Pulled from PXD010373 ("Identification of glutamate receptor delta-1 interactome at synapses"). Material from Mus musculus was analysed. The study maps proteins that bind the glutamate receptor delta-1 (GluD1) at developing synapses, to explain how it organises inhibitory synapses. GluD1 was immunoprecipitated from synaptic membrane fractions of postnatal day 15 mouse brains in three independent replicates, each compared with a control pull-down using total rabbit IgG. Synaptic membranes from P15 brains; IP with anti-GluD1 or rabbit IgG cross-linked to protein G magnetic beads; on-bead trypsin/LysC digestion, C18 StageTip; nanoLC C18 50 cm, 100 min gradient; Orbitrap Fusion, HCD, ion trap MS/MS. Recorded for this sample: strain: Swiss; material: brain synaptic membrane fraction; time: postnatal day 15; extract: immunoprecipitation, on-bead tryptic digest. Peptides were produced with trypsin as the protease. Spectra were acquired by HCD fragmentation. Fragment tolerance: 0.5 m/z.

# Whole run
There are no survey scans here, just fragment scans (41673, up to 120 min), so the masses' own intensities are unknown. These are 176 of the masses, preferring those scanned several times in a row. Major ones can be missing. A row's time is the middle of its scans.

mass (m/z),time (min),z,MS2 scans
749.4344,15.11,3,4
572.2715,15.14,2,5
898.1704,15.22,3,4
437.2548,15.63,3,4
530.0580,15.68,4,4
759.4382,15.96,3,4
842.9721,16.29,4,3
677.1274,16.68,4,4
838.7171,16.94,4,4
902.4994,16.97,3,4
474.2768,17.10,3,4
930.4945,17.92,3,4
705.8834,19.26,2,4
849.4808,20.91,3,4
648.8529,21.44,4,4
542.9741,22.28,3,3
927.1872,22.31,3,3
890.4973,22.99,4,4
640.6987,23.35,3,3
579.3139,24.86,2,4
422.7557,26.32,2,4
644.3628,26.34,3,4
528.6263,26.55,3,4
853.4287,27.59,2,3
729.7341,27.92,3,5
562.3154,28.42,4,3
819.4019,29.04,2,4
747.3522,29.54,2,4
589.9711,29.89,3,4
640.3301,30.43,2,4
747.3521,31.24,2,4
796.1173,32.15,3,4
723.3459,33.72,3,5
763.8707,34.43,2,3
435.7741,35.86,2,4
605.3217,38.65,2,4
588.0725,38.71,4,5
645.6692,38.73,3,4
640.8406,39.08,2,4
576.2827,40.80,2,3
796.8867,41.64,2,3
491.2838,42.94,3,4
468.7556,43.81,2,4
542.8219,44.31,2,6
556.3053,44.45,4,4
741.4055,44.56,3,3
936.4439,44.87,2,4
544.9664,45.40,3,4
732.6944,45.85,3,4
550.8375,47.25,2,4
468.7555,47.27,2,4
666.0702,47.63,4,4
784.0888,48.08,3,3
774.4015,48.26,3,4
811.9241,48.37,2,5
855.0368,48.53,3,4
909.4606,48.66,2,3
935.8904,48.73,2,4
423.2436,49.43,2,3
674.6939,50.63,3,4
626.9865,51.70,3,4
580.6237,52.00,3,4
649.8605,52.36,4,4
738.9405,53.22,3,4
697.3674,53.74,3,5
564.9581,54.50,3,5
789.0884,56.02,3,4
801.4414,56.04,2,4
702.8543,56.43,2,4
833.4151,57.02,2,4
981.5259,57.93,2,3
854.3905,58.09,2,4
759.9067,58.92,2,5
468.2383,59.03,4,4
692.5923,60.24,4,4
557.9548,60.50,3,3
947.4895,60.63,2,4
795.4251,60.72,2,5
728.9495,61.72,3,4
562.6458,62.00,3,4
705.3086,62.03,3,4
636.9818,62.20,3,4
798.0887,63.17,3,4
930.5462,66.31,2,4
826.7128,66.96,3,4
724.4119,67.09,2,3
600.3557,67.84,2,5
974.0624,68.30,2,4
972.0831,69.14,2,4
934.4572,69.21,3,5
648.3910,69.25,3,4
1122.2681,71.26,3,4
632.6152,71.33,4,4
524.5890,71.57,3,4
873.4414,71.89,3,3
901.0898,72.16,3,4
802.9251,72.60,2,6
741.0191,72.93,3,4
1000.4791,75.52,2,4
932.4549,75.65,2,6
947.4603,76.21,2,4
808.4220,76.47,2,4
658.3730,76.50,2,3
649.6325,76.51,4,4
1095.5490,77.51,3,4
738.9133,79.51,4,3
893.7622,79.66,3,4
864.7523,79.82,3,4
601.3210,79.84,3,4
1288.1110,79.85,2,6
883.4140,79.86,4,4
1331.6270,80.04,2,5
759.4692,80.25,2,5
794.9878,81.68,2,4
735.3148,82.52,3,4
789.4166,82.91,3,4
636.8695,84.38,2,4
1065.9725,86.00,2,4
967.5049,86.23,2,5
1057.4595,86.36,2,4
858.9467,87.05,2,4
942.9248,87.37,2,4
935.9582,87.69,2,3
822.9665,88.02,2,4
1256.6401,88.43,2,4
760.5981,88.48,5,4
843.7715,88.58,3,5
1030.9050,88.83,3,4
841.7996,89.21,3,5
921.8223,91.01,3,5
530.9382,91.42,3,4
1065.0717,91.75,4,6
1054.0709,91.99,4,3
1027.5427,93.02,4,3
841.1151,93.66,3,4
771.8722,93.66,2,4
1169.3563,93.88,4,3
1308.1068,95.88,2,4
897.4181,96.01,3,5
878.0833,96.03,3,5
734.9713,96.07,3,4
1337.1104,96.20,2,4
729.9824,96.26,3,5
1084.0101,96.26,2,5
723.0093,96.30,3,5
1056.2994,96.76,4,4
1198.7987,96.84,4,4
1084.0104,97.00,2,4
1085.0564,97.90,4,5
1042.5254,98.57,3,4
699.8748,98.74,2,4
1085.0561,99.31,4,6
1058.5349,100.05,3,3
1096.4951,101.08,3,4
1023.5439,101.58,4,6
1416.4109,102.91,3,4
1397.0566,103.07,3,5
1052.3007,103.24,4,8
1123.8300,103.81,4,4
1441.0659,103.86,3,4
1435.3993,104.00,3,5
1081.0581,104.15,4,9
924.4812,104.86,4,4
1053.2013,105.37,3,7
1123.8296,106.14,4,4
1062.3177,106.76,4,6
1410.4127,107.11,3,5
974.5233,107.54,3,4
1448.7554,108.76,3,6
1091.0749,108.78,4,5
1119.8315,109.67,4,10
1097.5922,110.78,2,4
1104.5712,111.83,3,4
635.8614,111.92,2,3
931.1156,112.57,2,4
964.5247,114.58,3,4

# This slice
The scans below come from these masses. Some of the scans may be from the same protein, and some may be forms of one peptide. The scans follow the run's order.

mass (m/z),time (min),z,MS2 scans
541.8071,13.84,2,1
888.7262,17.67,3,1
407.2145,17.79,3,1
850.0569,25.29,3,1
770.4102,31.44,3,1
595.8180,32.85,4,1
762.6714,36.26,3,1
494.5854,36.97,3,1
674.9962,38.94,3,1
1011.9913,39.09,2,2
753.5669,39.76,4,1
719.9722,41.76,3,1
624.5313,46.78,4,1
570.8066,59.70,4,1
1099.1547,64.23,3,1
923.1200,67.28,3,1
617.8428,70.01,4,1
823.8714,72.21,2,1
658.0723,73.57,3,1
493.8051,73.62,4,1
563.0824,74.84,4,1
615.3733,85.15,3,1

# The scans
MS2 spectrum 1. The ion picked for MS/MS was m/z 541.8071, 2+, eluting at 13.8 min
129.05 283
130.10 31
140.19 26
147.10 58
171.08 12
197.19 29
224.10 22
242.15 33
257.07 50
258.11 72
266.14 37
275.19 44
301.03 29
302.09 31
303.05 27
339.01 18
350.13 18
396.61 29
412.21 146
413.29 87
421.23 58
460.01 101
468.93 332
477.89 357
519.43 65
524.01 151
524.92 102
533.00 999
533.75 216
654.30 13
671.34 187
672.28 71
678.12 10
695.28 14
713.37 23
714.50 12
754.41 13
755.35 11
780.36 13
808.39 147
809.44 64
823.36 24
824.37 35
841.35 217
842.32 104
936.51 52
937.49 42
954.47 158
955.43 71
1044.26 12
Candidate: KLSARDHQK (confidence 99%)
Assignments:
y(1)-H2O: 129.05
y(1): 147.10
b(2)-H2O: 224.10
b(2): 242.15
y(2)-H2O: 257.07
y(2)-NH3: 258.11
y(2): 275.19
y(3): 412.21
y(7)^2+: 421.23
b(8)^2+ or y(8)-H2O^2+: 468.93
y(8)^2+: 477.89
p-H2O^2+: 533.00
b(6)-NH3: 654.30
b(6): 671.34
b(6) 13C: 672.28
b(7): 808.39
b(7) 13C: 809.44
y(7)-H2O: 823.36
y(7)-NH3: 824.37
y(7): 841.35
y(7) 13C: 842.32
y(8): 954.47
y(8) 13C: 955.43

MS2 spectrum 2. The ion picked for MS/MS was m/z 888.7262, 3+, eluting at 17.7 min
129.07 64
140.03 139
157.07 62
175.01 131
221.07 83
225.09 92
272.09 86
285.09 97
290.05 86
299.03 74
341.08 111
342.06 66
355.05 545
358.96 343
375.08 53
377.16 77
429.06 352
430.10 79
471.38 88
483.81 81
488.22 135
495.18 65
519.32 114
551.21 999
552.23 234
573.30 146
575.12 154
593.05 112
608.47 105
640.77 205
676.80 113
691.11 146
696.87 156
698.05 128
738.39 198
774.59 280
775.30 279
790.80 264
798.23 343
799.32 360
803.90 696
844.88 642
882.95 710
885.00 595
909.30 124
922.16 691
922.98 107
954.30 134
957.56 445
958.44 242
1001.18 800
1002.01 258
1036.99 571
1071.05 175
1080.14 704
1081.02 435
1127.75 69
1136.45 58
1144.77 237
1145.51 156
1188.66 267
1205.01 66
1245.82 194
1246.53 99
Candidate: SSDSESASASSSGSERDAGPEPDKAPR (confidence 99%)
Assignments:
b(2) or y(1): 175.01
y(2) or b(3)-H2O: 272.09
b(3): 290.05
b(4): 377.16
y(4): 471.38
y(9)^2+: 483.81
b(5)-H2O: 488.22
y(10)^2+: 519.32
b(6)-H2O: 575.12
b(6): 593.05
p-H2O^3+: 882.95
b(10) or y(8): 909.30
y(18)^2+: 922.16
y(19)^2+: 957.56
y(20)^2+: 1001.18
y(22)-H2O^2+: 1071.05
y(22)^2+: 1080.14
y(23)^2+: 1144.77
y(25)^2+ or b(26)^2+: 1245.82

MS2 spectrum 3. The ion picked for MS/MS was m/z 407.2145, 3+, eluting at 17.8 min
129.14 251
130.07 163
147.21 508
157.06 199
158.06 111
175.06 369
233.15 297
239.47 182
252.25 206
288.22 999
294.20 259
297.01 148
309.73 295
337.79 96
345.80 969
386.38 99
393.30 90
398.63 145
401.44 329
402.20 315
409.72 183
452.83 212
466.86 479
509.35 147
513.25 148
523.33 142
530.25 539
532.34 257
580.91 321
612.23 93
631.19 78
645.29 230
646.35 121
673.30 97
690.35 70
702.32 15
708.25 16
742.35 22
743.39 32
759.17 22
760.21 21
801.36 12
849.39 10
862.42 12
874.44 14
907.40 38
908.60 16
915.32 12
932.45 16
Candidate: RRFDDQNLR (confidence 99%)
Assignments:
a(1): 129.14
y(1)-H2O or b(2)^2+: 157.06
y(1): 175.06
y(2) or b(4)^2+: 288.22
b(5)^2+: 345.80
p-H2O^3+: 401.44
y(3): 402.20
b(6)^2+: 409.72
b(7)^2+: 466.86
y(4)-NH3: 513.25
b(8)^2+ or y(8)-H2O^2+: 523.33
y(4): 530.25
y(8)^2+: 532.34
y(5): 645.29
y(5) 13C: 646.35
b(5)-NH3: 673.30
b(5): 690.35
y(6)-H2O: 742.35
y(6)-NH3: 743.39
y(7): 907.40
b(7): 932.45

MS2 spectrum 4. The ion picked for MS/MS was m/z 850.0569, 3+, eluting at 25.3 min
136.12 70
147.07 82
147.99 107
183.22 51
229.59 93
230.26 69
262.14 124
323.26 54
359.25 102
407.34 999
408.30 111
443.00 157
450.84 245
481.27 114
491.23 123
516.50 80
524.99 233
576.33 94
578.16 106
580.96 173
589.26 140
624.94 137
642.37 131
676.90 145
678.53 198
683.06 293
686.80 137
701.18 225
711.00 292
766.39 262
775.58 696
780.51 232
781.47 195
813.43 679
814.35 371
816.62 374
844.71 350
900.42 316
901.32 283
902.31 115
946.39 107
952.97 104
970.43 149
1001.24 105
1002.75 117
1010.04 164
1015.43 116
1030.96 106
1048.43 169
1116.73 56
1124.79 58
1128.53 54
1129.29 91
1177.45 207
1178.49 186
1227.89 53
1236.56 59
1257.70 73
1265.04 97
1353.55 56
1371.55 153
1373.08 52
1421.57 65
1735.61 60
Candidate: TGQRAQENYEGGEEVSPPQTKDQ (confidence 99%)
Assignments:
immonium Y: 136.12
y(1): 147.07
y(2): 262.14
y(7)^2+: 407.34
y(8)^2+: 450.84
y(4): 491.23
b(9)^2+: 524.99
b(10)^2+: 589.26
b(6): 642.37
y(13)^2+: 686.80
b(13)^2+: 711.00
b(14)-H2O^2+: 766.39
b(14)^2+: 775.58
y(7): 813.43
y(7) 13C: 814.35
y(22)^3+: 816.62
y(8): 900.42
b(9): 1048.43
y(10): 1128.53
b(10): 1177.45
b(10) 13C: 1178.49
y(11): 1257.70
y(13)-H2O: 1353.55
y(13): 1371.55
b(16): 1735.61

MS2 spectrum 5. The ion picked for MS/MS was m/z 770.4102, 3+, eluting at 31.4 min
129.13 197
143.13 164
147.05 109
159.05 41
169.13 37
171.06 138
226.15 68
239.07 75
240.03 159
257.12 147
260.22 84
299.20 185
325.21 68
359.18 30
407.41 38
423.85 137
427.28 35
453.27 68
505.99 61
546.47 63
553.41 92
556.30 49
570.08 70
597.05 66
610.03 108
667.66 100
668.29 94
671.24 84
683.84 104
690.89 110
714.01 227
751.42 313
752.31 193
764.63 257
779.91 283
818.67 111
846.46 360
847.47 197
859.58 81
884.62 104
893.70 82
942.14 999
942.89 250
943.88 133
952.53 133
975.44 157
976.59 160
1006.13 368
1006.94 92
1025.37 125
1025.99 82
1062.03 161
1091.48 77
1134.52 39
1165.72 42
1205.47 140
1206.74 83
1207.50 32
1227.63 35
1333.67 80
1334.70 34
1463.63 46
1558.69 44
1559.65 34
Candidate: AVQKPVQPKQDDEPPSSAFIK (confidence 99%)
Assignments:
y(1)-H2O: 129.13
a(2): 143.13
y(1): 147.05
b(2): 171.06
y(2): 260.22
b(3): 299.20
y(8)^2+: 423.85
b(4): 427.28
b(12)^2+: 668.29
y(18)^3+: 671.24
y(19)^3+: 714.01
b(7): 751.42
b(7) 13C: 752.31
p-H2O^3+: 764.63
y(14)^2+: 779.91
y(8): 846.46
y(8) 13C: 847.47
y(16)-H2O^2+: 884.62
y(16)^2+: 893.70
y(17)^2+: 942.14
y(9): 975.44
b(9): 976.59
y(18)^2+: 1006.13
b(19)^2+: 1025.37
y(11): 1205.47
y(12): 1333.67
b(12): 1334.70
b(13): 1463.63
y(14): 1558.69
y(14) 13C: 1559.65

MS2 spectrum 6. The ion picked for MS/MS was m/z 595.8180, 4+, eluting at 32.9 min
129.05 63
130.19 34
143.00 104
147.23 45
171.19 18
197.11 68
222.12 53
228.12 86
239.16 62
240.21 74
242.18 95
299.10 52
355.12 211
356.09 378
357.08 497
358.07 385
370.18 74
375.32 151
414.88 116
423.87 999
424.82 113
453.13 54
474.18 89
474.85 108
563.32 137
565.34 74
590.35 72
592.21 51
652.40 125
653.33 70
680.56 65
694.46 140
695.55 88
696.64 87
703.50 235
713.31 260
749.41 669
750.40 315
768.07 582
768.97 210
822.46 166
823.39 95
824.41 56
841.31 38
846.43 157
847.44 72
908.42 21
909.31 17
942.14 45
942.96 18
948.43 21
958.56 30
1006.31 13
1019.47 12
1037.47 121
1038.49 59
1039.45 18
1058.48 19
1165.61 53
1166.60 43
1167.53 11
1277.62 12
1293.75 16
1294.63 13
Compared with scan 5, this peptide measures about 71.03 Da heavier. Shared peaks include that scan's y(1), y(8), y(8)^2+ and y(17)^2+. Shifted by that mass, divided by the ion's charge: that scan's b(2) to 242.18 (b(3) here), b(3) to 370.18 (b(4) here), b(7) to 822.46 (b(8) here), b(12)^2+ to 703.50 (b(13)^2+ here).
Candidate: AAVQKPVQPKQDDEPPSSAFIK (confidence 99%)
Assignments:
y(1)-H2O: 129.05
b(2): 143.00
y(1): 147.23
b(3): 242.18
b(4): 370.18
y(7)^2+: 375.32
y(8)^2+: 423.87
y(15)^3+: 563.32
y(5): 565.34
y(6): 652.40
y(6) 13C: 653.33
b(7): 694.46
b(13)^2+: 703.50
y(7): 749.41
y(7) 13C: 750.40
b(14)^2+: 768.07
b(8): 822.46
b(8) 13C: 823.39
y(8): 846.43
y(8) 13C: 847.44
b(17)^2+: 908.42
y(17)^2+: 942.14
y(9)-NH3: 958.56

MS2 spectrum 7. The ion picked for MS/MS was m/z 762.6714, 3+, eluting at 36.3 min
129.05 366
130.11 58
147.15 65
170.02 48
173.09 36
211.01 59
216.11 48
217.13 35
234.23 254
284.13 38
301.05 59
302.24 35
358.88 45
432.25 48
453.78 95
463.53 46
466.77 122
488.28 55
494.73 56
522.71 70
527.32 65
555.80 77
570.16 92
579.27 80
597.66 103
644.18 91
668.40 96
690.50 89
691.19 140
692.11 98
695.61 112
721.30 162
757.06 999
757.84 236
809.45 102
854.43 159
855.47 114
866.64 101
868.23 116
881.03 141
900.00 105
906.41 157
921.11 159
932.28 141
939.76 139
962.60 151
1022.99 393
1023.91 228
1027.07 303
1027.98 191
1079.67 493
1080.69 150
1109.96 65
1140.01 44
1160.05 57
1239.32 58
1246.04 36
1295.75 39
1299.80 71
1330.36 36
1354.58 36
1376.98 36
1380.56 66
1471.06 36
Candidate: KLMDRFDFGEDSEHSEESK (confidence 99%)
Assignments:
y(1)-H2O: 129.05
y(1): 147.15
y(2)-H2O: 216.11
y(2): 234.23
y(6)^2+: 358.88
b(7)^2+: 453.78
y(8)^2+: 466.77
b(4): 488.28
b(8)^2+: 527.32
b(9)^2+: 555.80
b(14)^3+: 570.16
y(5): 579.27
b(5): 644.18
y(12)^2+: 691.19
b(12)^2+: 721.30
p-H2O^3+: 757.06
b(14)^2+: 854.43
y(15)^2+: 900.00
b(7): 906.41
y(8): 932.28
b(16)^2+: 962.60
y(17)^2+: 1022.99
b(17)^2+: 1027.07
y(18)^2+: 1079.67
b(11): 1354.58
y(12): 1380.56

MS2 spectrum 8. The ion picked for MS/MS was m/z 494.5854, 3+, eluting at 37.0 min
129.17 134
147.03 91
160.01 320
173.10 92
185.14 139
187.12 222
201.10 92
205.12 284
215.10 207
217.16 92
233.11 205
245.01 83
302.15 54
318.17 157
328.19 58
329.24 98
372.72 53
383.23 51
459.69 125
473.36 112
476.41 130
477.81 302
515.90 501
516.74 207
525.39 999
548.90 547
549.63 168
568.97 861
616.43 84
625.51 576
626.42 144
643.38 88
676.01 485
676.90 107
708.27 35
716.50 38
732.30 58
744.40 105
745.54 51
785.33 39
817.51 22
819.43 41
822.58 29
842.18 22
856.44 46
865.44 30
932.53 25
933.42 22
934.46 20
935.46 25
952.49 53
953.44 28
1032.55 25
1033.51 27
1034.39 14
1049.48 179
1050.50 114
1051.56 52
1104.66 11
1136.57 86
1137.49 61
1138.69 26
Candidate: MTLSPSYRLDNGK (confidence 99%)
Assignments:
y(1)-H2O: 129.17
y(1): 147.03
y(3)^2+: 160.01
y(2)-NH3: 187.12
a(2): 205.12
b(2)-H2O: 215.10
y(4)^2+ or b(4)^2+: 217.16
b(2): 233.11
y(3) or a(3): 318.17
b(3)-H2O: 328.19
b(8)-H2O^2+: 459.69
y(9)^2+ or b(9)^2+: 525.39
y(10)^2+: 568.97
y(11)-H2O^2+: 616.43
y(11)^2+: 625.51
y(12)^2+: 676.01
y(7): 865.44
y(8)-NH3: 935.46
y(8): 952.49
y(8) 13C: 953.44
y(9) or b(9): 1049.48
y(10): 1136.57
y(10) 13C: 1137.49

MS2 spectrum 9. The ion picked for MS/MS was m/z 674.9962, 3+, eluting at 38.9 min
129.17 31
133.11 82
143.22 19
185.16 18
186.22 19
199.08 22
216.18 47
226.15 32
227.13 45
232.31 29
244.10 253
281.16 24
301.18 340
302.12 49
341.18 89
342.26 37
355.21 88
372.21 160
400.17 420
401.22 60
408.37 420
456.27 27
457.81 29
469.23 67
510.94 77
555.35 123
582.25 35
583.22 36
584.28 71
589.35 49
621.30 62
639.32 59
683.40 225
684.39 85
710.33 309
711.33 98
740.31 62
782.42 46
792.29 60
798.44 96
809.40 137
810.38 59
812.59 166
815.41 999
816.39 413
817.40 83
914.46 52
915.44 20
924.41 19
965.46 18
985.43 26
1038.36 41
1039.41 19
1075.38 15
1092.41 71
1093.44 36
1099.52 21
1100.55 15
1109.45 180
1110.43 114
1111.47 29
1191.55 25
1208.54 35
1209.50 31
Candidate: NEGVPENPSNAVPEKTQVN (confidence 99%)
Assignments:
y(1): 133.11
a(2): 216.18
b(2)-H2O: 226.15
b(2)-NH3: 227.13
b(2): 244.10
b(3): 301.18
a(4): 372.21
b(4): 400.17
b(4) 13C: 401.22
y(7)^2+: 408.37
y(8)^2+: 457.81
a(5): 469.23
b(11)^2+: 555.35
y(5): 589.35
b(7): 740.31
y(7)-NH3: 798.44
a(8): 809.40
y(15)^2+: 812.59
y(7): 815.41
y(7) 13C: 816.39
y(8): 914.46
y(8) 13C: 915.44
b(9): 924.41
y(9): 985.43
b(10): 1038.36
b(10) 13C: 1039.41
b(11)-NH3: 1092.41
b(11)-NH3 13C: 1093.44
y(10): 1099.52
y(10) 13C: 1100.55
b(11): 1109.45
b(11) 13C: 1110.43
b(12)-NH3: 1191.55
b(12): 1208.54
b(12) 13C: 1209.50

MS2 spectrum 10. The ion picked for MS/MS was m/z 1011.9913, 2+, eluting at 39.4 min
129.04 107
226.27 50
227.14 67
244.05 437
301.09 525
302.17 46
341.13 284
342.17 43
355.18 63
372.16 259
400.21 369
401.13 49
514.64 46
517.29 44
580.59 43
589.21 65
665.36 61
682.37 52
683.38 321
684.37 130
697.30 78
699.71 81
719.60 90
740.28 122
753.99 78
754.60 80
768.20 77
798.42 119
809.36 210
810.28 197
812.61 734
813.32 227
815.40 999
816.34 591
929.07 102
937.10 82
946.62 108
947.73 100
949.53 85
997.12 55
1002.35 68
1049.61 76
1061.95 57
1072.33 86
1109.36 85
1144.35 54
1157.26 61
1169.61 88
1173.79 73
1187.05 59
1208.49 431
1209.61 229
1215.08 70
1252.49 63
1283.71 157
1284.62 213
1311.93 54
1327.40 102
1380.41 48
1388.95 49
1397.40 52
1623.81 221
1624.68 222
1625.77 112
Same neutral mass as scan 9, in a different charge state and at about the same time. Shared peaks include scan 9's b(3), b(4), b(7), b(11), b(12), y(5), y(7) and y(15)^2+.
Candidate: NEGVPENPSNAVPEKTQVN (confidence 99%)
Assignments:
b(2)-NH3: 227.14
b(2): 244.05
b(3): 301.09
a(4): 372.16
b(4): 400.21
b(4) 13C: 401.13
y(5): 589.21
y(13)^2+: 699.71
b(7): 740.28
y(7)-NH3: 798.42
a(8): 809.36
y(15)^2+: 812.61
y(7): 815.40
y(7) 13C: 816.34
b(18)-H2O^2+: 937.10
b(11): 1109.36
y(11)-NH3: 1169.61
b(12): 1208.49
b(12) 13C: 1209.61
y(12): 1283.71
y(15): 1623.81
y(15) 13C: 1624.68

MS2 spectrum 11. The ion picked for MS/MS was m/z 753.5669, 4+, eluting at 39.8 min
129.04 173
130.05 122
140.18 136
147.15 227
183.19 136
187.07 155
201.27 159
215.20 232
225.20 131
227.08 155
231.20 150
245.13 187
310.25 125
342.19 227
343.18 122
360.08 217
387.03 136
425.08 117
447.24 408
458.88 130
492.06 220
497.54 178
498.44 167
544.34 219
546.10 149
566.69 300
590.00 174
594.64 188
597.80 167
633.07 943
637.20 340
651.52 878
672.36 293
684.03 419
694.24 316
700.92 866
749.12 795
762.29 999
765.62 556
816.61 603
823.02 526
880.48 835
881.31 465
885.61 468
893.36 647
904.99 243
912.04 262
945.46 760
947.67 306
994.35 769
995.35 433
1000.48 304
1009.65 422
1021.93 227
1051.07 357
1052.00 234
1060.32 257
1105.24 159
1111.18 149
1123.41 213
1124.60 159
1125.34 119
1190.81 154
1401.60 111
Candidate: WTHDKYQGDGIVEDDEETMENNEEK (confidence 99%)
Assignments:
y(1)-H2O: 129.04
y(1): 147.15
b(3): 425.08
y(7)^2+: 447.24
b(9)^2+: 566.69
b(10)^2+: 594.64
y(5): 633.07
b(11)^2+: 651.52
b(12)^2+: 700.92
p-H2O^4+: 749.12
y(6): 762.29
b(13)^2+: 765.62
b(14)^2+: 823.02
b(15)^2+: 880.48
y(7): 893.36
y(8): 994.35
y(8) 13C: 995.35
b(17)-H2O^2+: 1000.48
b(17)^2+: 1009.65
b(18)-H2O^2+: 1051.07
b(18)^2+: 1060.32
y(9): 1123.41
y(9) 13C: 1124.60
b(19)^2+: 1125.34

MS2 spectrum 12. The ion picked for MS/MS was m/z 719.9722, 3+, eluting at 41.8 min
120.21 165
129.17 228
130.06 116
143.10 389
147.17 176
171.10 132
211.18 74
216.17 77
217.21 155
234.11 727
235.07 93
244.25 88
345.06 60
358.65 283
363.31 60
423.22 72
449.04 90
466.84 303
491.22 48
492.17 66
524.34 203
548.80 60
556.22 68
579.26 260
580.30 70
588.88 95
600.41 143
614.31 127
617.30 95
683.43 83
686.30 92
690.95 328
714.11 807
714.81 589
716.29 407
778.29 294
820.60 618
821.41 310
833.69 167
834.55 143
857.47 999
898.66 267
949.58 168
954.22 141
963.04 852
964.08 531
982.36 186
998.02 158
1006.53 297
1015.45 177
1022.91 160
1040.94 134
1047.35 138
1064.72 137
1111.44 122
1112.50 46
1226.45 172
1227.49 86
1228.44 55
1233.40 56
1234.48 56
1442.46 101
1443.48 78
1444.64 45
Compared with scan 7, this peptide measures about 128.10 Da lighter. Recurring here: that scan's y(1), y(2), y(5), y(6)^2+, y(8)^2+, y(12)^2+ and y(17)^2+. Moved by the same mass, divided by the ion's charge: scan 7's b(7) to 778.29 (b(6) here), b(11) to 1226.45 (b(10) here), b(16)^2+ to 898.66 (b(15)^2+ here), b(17)^2+ to 963.04 (b(16)^2+ here).
Candidate: LMDRFDFGEDSEHSEESK (confidence 99%)
Assignments:
immonium F: 120.21
y(1): 147.17
y(2)-H2O: 216.17
y(2): 234.11
y(3)-H2O: 345.06
y(6)^2+: 358.65
y(3): 363.31
y(7)^2+: 423.22
y(8)^2+: 466.84
y(4): 492.17
y(9)^2+: 524.34
y(5): 579.26
y(5) 13C: 580.30
y(10)^2+: 588.88
y(15)^3+: 600.41
y(11)^2+: 617.30
y(12)^2+: 690.95
p-H2O^3+: 714.11
y(6): 716.29
b(6): 778.29
b(14)^2+: 833.69
b(15)^2+: 898.66
b(16)^2+: 963.04
b(8): 982.36
b(17)^2+: 1006.53
y(17)^2+: 1022.91
y(9): 1047.35
b(9): 1111.44
b(9) 13C: 1112.50
b(10): 1226.45
b(10) 13C: 1227.49
y(11): 1233.40
b(12): 1442.46
b(12) 13C: 1443.48

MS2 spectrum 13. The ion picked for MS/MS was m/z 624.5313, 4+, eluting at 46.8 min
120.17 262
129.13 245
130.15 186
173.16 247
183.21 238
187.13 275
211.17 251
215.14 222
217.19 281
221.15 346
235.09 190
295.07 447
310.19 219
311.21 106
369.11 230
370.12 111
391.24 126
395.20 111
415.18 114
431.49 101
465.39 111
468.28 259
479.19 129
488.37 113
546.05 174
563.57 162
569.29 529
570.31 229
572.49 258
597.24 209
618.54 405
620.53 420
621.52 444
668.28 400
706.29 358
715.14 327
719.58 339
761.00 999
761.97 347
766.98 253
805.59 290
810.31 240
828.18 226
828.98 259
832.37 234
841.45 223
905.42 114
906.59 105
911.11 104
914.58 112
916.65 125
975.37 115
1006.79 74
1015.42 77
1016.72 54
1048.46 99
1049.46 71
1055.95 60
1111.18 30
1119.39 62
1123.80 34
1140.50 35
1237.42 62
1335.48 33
Candidate: EREMENGEFDDKEAFVTSAYK (confidence 99%)
Assignments:
immonium F: 120.17
y(1)-H2O: 129.13
y(2): 310.19
b(6)^2+: 395.20
b(3): 415.18
y(4): 468.28
b(8)^2+: 488.37
b(4): 546.05
y(5): 569.29
y(5) 13C: 570.31
y(10)^2+: 572.49
y(6): 668.28
y(13)^2+: 761.00
b(13)^2+: 805.59
b(7)-H2O: 828.18
b(15)-H2O^2+: 905.42
y(16)^2+: 911.11
b(15)^2+: 914.58
b(8) or y(17)^2+: 975.37
y(9): 1015.42
b(10): 1237.42
b(11)-NH3: 1335.48

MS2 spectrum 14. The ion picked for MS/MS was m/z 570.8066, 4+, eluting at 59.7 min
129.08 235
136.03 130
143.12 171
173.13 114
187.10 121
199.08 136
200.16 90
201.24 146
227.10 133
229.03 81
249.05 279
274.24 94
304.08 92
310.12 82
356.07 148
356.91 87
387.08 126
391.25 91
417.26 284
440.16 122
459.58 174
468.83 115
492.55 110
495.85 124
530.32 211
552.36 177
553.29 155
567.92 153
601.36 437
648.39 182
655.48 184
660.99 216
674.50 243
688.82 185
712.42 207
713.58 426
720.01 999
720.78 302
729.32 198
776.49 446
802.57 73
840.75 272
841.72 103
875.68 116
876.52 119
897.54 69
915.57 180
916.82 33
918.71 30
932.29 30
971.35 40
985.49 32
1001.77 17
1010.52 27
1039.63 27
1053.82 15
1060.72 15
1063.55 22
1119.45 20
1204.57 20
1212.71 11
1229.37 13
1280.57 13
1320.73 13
Candidate: AALSRPDNRAGAEELQALLER (confidence 99%)
Assignments:
b(2): 143.12
y(2): 304.08
y(3): 417.26
y(4): 530.32
y(5): 601.36
b(13)^2+: 655.48
y(6)-NH3: 712.42
y(19)^3+: 713.58
b(14)^2+: 720.01
y(6): 729.32
b(15)^2+: 776.49
b(16)^2+: 840.75
b(18)^2+: 932.29
y(8): 971.35

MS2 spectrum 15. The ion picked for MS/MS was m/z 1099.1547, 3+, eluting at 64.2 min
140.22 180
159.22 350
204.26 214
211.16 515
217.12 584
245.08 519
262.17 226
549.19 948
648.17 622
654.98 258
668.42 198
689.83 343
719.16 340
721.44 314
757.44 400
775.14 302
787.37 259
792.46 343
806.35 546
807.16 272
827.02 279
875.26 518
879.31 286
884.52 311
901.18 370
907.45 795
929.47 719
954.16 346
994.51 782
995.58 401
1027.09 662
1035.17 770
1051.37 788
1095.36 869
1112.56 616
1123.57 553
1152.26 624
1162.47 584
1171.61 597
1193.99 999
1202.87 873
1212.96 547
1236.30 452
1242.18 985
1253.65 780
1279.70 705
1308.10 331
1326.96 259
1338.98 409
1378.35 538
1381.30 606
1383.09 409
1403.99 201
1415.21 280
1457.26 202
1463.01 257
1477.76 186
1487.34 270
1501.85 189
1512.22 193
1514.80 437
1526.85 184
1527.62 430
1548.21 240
Candidate: LMYDNTSEVTGKEDSIMEEESTSAVSEASR (confidence 99%)
Assignments:
a(2): 217.12
b(2): 245.08
y(2): 262.17
y(5): 549.19
y(6): 648.17
y(7): 719.16
b(14)^2+: 792.46
y(8): 806.35
y(8) 13C: 807.16
b(15)-H2O^2+: 827.02
y(9): 907.45
b(8): 954.16
y(10): 994.51
y(10) 13C: 995.58
y(11): 1123.57
y(22)^2+: 1171.61
y(23)^2+: 1236.30
y(24)^2+: 1279.70

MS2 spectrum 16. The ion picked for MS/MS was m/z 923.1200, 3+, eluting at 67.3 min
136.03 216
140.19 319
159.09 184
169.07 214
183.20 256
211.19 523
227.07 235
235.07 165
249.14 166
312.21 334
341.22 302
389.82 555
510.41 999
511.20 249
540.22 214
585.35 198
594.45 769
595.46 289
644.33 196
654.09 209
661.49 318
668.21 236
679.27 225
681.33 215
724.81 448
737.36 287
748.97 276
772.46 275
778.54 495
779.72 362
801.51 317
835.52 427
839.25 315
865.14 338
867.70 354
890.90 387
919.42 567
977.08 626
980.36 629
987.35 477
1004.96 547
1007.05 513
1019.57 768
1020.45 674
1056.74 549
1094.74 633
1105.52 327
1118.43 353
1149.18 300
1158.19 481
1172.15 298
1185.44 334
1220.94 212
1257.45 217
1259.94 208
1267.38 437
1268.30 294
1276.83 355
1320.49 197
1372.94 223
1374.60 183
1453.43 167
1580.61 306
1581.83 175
Candidate: SFSMQDLTTIRGDGAPAPSGPPPPGTGR (confidence 90%)
Assignments:
b(2): 235.07
y(7)^2+: 341.22
y(11)^2+: 510.41
y(13)^2+: 594.45
y(21)^3+: 654.09
b(6)-NH3: 679.27
y(7): 681.33
y(24)^3+: 772.46
y(8): 778.54
y(9): 835.52
y(21)^2+: 980.36
y(11): 1019.57
y(24)^2+: 1158.19
b(26)-H2O^2+: 1259.94
y(26)^2+: 1267.38
b(15): 1580.61

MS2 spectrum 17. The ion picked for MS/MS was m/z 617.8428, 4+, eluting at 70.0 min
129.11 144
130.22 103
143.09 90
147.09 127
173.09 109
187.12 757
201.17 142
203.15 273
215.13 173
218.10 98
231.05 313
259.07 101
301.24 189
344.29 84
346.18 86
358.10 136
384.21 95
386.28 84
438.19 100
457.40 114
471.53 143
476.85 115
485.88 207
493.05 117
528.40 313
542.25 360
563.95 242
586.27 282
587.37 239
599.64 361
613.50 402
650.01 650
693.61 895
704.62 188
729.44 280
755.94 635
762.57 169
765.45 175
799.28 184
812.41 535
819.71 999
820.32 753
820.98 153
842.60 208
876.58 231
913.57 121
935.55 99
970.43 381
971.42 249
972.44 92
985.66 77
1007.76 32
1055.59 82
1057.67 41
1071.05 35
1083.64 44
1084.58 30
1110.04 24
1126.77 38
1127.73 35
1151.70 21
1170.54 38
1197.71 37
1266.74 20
Candidate: VERDIGEGNLSTAAAAALAAAAVKAK (confidence 99%)
Assignments:
y(1)-H2O: 129.11
y(1): 147.09
a(2) or y(2)-NH3: 201.17
y(2): 218.10
y(3): 346.18
y(10)^2+: 457.40
b(9)^2+: 485.88
y(11)^2+: 493.05
y(12)^2+: 528.40
b(10)^2+: 542.25
y(13)^2+: 563.95
b(11)^2+: 586.27
y(6): 587.37
y(14)^2+: 599.64
p-H2O^4+: 613.50
y(15)^2+: 650.01
y(16)^2+: 693.61
y(8): 729.44
b(7): 799.28
y(9): 842.60
y(10): 913.57
b(9): 970.43
b(9) 13C: 971.42
y(12): 1055.59
b(10): 1083.64
b(10) 13C: 1084.58
y(13): 1126.77
b(11): 1170.54
y(14): 1197.71

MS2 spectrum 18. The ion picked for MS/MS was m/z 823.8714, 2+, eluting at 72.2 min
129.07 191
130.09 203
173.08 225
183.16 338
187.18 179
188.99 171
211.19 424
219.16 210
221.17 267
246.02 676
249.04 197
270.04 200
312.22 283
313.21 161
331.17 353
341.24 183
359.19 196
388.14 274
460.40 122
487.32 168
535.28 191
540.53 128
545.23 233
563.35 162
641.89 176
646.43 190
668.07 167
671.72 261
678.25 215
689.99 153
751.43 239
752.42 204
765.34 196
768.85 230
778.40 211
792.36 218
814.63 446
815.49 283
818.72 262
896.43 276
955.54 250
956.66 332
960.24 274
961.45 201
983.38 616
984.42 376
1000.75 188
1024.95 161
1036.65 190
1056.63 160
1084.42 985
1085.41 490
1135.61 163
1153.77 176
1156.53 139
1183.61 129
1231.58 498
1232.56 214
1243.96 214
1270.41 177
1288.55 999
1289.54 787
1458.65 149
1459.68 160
Candidate: GMGLGFTSSMRGMDTV (confidence 99%)
Assignments:
b(2): 188.99
y(2): 219.16
b(3): 246.02
a(4): 331.17
b(4)-H2O: 341.24
b(4): 359.19
a(5): 388.14
a(6): 535.28
b(6)-H2O: 545.23
b(6): 563.35
b(7)-H2O: 646.43
y(6): 678.25
b(8): 751.43
b(15)^2+: 765.34
y(7)-NH3: 792.36
p-H2O^2+: 814.63
y(8): 896.43
y(9): 983.38
y(9) 13C: 984.42
y(10): 1084.42
y(10) 13C: 1085.41
y(11): 1231.58
y(11) 13C: 1232.56
y(12): 1288.55
y(12) 13C: 1289.54
y(14): 1458.65
y(14) 13C: 1459.68

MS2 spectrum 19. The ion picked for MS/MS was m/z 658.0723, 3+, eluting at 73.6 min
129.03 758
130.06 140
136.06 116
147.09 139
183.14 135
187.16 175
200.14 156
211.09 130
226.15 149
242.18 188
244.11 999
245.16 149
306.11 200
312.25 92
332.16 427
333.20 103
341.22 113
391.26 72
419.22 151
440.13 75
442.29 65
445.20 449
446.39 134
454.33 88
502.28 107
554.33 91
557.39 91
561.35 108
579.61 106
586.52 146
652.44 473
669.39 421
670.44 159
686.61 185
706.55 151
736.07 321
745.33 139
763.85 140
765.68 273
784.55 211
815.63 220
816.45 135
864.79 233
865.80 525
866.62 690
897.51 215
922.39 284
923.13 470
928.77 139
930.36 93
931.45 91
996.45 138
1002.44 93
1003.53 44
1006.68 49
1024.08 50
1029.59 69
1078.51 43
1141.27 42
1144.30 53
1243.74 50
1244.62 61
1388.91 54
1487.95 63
Candidate: KLFLVQLQEKALFAVPK (confidence 99%)
Assignments:
y(1)-H2O: 129.03
y(1): 147.09
y(2)-H2O: 226.15
b(2): 242.18
y(2): 244.11
b(4): 502.28
y(5): 561.35
p-H2O^3+: 652.44
y(12)^2+: 686.61
b(12)^2+: 706.55
y(13)^2+: 736.07
y(7): 745.33
b(14)^2+: 815.63
y(16)^2+: 922.39
y(9): 1002.44
y(9) 13C: 1003.53
y(11): 1243.74

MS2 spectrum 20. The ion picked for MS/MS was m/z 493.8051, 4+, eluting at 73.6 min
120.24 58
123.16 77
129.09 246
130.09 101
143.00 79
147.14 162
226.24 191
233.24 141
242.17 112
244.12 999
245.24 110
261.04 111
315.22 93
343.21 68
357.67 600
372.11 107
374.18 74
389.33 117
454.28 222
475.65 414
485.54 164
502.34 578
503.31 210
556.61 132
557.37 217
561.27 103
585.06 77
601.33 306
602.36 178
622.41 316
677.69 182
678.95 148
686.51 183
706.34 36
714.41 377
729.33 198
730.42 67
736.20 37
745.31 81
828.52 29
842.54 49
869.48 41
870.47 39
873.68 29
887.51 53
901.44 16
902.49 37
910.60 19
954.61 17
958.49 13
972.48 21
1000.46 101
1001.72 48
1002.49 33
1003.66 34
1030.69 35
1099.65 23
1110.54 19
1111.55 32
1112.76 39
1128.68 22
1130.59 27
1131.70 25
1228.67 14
The same neutral mass as scan 19, at another charge and at about the same time. The peaks in common include that scan's b(4), b(12)^2+, y(1), y(2), y(5), y(7), y(12)^2+ and y(13)^2+.
Candidate: KLFLVQLQEKALFAVPK (confidence 99%)
Assignments:
y(1)-H2O: 129.09
y(1): 147.14
y(2)-H2O: 226.24
b(2): 242.17
y(2): 244.12
y(3): 343.21
b(3): 389.33
b(4): 502.34
b(4) 13C: 503.31
y(5): 561.27
b(5): 601.33
y(11)^2+: 622.41
y(12)^2+: 686.51
b(12)^2+: 706.34
b(6): 729.33
b(6) 13C: 730.42
y(13)^2+: 736.20
y(7): 745.31
b(7): 842.54
y(8): 873.68
b(9): 1099.65
y(10): 1130.59

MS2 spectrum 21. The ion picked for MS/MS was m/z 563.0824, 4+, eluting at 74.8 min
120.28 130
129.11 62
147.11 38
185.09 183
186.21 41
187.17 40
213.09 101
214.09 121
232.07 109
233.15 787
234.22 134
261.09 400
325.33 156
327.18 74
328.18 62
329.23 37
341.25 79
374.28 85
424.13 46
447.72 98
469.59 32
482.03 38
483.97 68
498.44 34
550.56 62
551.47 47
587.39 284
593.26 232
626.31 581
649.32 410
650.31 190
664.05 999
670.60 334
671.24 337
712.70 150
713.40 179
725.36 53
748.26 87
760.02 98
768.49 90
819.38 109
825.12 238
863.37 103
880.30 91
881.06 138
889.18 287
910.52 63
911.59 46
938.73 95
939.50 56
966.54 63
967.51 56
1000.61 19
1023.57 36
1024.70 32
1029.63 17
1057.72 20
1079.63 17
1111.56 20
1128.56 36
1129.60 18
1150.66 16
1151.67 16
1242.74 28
Candidate: LFLVQLQEKALFAVPKNYK (confidence 99%)
Assignments:
y(1)-H2O: 129.11
y(1): 147.11
y(3)^2+: 213.09
a(2): 233.15
b(2): 261.09
y(5)^2+: 325.33
b(3): 374.28
y(3): 424.13
y(8)^2+: 483.97
y(15)^3+: 593.26
y(16)^3+: 626.31
y(5): 649.32
y(5) 13C: 650.31
y(17)^3+: 664.05
y(18)^3+: 712.70
y(6): 748.26
y(13)^2+: 768.49
y(7): 819.38
y(14)^2+: 825.12
y(15)-H2O^2+ or y(15)-NH3^2+: 880.30
y(15)^2+: 889.18
y(16)^2+: 938.73
y(8): 966.54
y(9): 1079.63
y(10): 1150.66

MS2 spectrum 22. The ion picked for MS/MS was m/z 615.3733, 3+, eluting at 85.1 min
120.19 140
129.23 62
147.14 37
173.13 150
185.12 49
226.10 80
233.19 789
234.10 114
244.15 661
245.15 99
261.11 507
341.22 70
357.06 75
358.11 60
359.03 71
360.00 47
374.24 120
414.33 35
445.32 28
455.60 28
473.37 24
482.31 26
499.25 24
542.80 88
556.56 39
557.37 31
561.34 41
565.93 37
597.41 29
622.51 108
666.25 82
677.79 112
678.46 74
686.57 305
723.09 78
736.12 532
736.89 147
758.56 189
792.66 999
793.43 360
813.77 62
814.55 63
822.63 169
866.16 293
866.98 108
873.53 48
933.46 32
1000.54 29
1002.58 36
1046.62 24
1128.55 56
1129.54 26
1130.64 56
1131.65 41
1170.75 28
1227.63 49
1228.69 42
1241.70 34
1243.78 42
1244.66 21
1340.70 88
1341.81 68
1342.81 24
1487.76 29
Compared with scan 20, the neutral mass is about 128.09 Da lighter. The peaks in common include that scan's y(1), y(2), y(5), y(8), y(10), y(11)^2+, y(12)^2+ and y(13)^2+. Moved by the same mass: scan 20's b(3) to 261.11 (b(2) here), b(4) to 374.24 (b(3) here), b(5) to 473.37 (b(4) here).
Candidate: LFLVQLQEKALFAVPK (confidence 99%)
Assignments:
immonium F: 120.19
y(1): 147.14
y(2)-H2O: 226.10
a(2): 233.19
y(2): 244.15
b(2): 261.11
b(3): 374.24
y(4): 414.33
a(4): 445.32
b(4): 473.37
y(5): 561.34
y(10)^2+: 565.93
y(11)^2+: 622.51
y(12)-H2O^2+ or y(12)-NH3^2+: 677.79
y(12)^2+: 686.57
y(13)^2+: 736.12
y(14)^2+: 792.66
a(7): 814.55
y(15)^2+: 866.16
y(8): 873.53
y(9): 1002.58
y(10): 1130.64
y(10) 13C: 1131.65
b(10): 1170.75
y(11): 1243.78
y(11) 13C: 1244.66

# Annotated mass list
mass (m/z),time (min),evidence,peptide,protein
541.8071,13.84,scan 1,KLSARDHQK,Camk2a (or a close relative)
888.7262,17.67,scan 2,SSDSESASASSSGSERDAGPEPDKAPR,Dgkz
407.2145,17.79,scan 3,RRFDDQNLR,Fmnl2
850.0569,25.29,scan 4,TGQRAQENYEGGEEVSPPQTKDQ,Usp9x
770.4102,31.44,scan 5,AVQKPVQPKQDDEPPSSAFIK,Mrps15
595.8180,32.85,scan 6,AAVQKPVQPKQDDEPPSSAFIK,Mrps15
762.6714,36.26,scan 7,KLMDRFDFGEDSEHSEESK,Scaf8
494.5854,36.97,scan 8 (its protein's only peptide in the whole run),MTLSPSYRLDNGK,Rpusd4 (rests on one peptide)
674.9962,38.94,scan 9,NEGVPENPSNAVPEKTQVN,Mrps15
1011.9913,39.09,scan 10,NEGVPENPSNAVPEKTQVN,Mrps15
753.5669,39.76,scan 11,WTHDKYQGDGIVEDDEETMENNEEK,Bclaf1
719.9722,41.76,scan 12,LMDRFDFGEDSEHSEESK,Scaf8
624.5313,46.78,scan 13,EREMENGEFDDKEAFVTSAYK,Nsrp1
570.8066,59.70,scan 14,AALSRPDNRAGAEELQALLER,Ubr3
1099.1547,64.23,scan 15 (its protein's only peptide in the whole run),LMYDNTSEVTGKEDSIMEEESTSAVSEASR,Ubr1 (rests on one peptide)
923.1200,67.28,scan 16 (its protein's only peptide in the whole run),SFSMQDLTTIRGDGAPAPSGPPPPGTGR,Reep1 (rests on one peptide)
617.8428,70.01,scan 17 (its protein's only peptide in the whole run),VERDIGEGNLSTAAAAALAAAAVKAK,Smarcc2 (rests on one peptide)
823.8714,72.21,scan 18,GMGLGFTSSMRGMDTV,Rsrc2
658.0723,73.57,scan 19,KLFLVQLQEKALFAVPK,Nudt21
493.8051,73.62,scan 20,KLFLVQLQEKALFAVPK,Nudt21
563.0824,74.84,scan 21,LFLVQLQEKALFAVPKNYK,Nudt21
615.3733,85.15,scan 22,LFLVQLQEKALFAVPK,Nudt21

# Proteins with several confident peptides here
- Scans 5, 6, 9 and 10: 3 peptides of Small ribosomal subunit protein uS15m (Mrps15, Q9DC71). These scans cover residues 53-74 and 240-258 of its 258 residues.
- Scans 7 and 12: 2 peptides of SR-related and CTD-associated factor 8 (Scaf8, Q6DID3). These scans cover residues 262-280 of its 1268 residues.
- Scans 19, 20, 21 and 22: 3 peptides of Cleavage and polyadenylation specificity factor subunit 5 (Nudt21, Q9CQF3). These scans cover residues 173-192 of its 227 residues.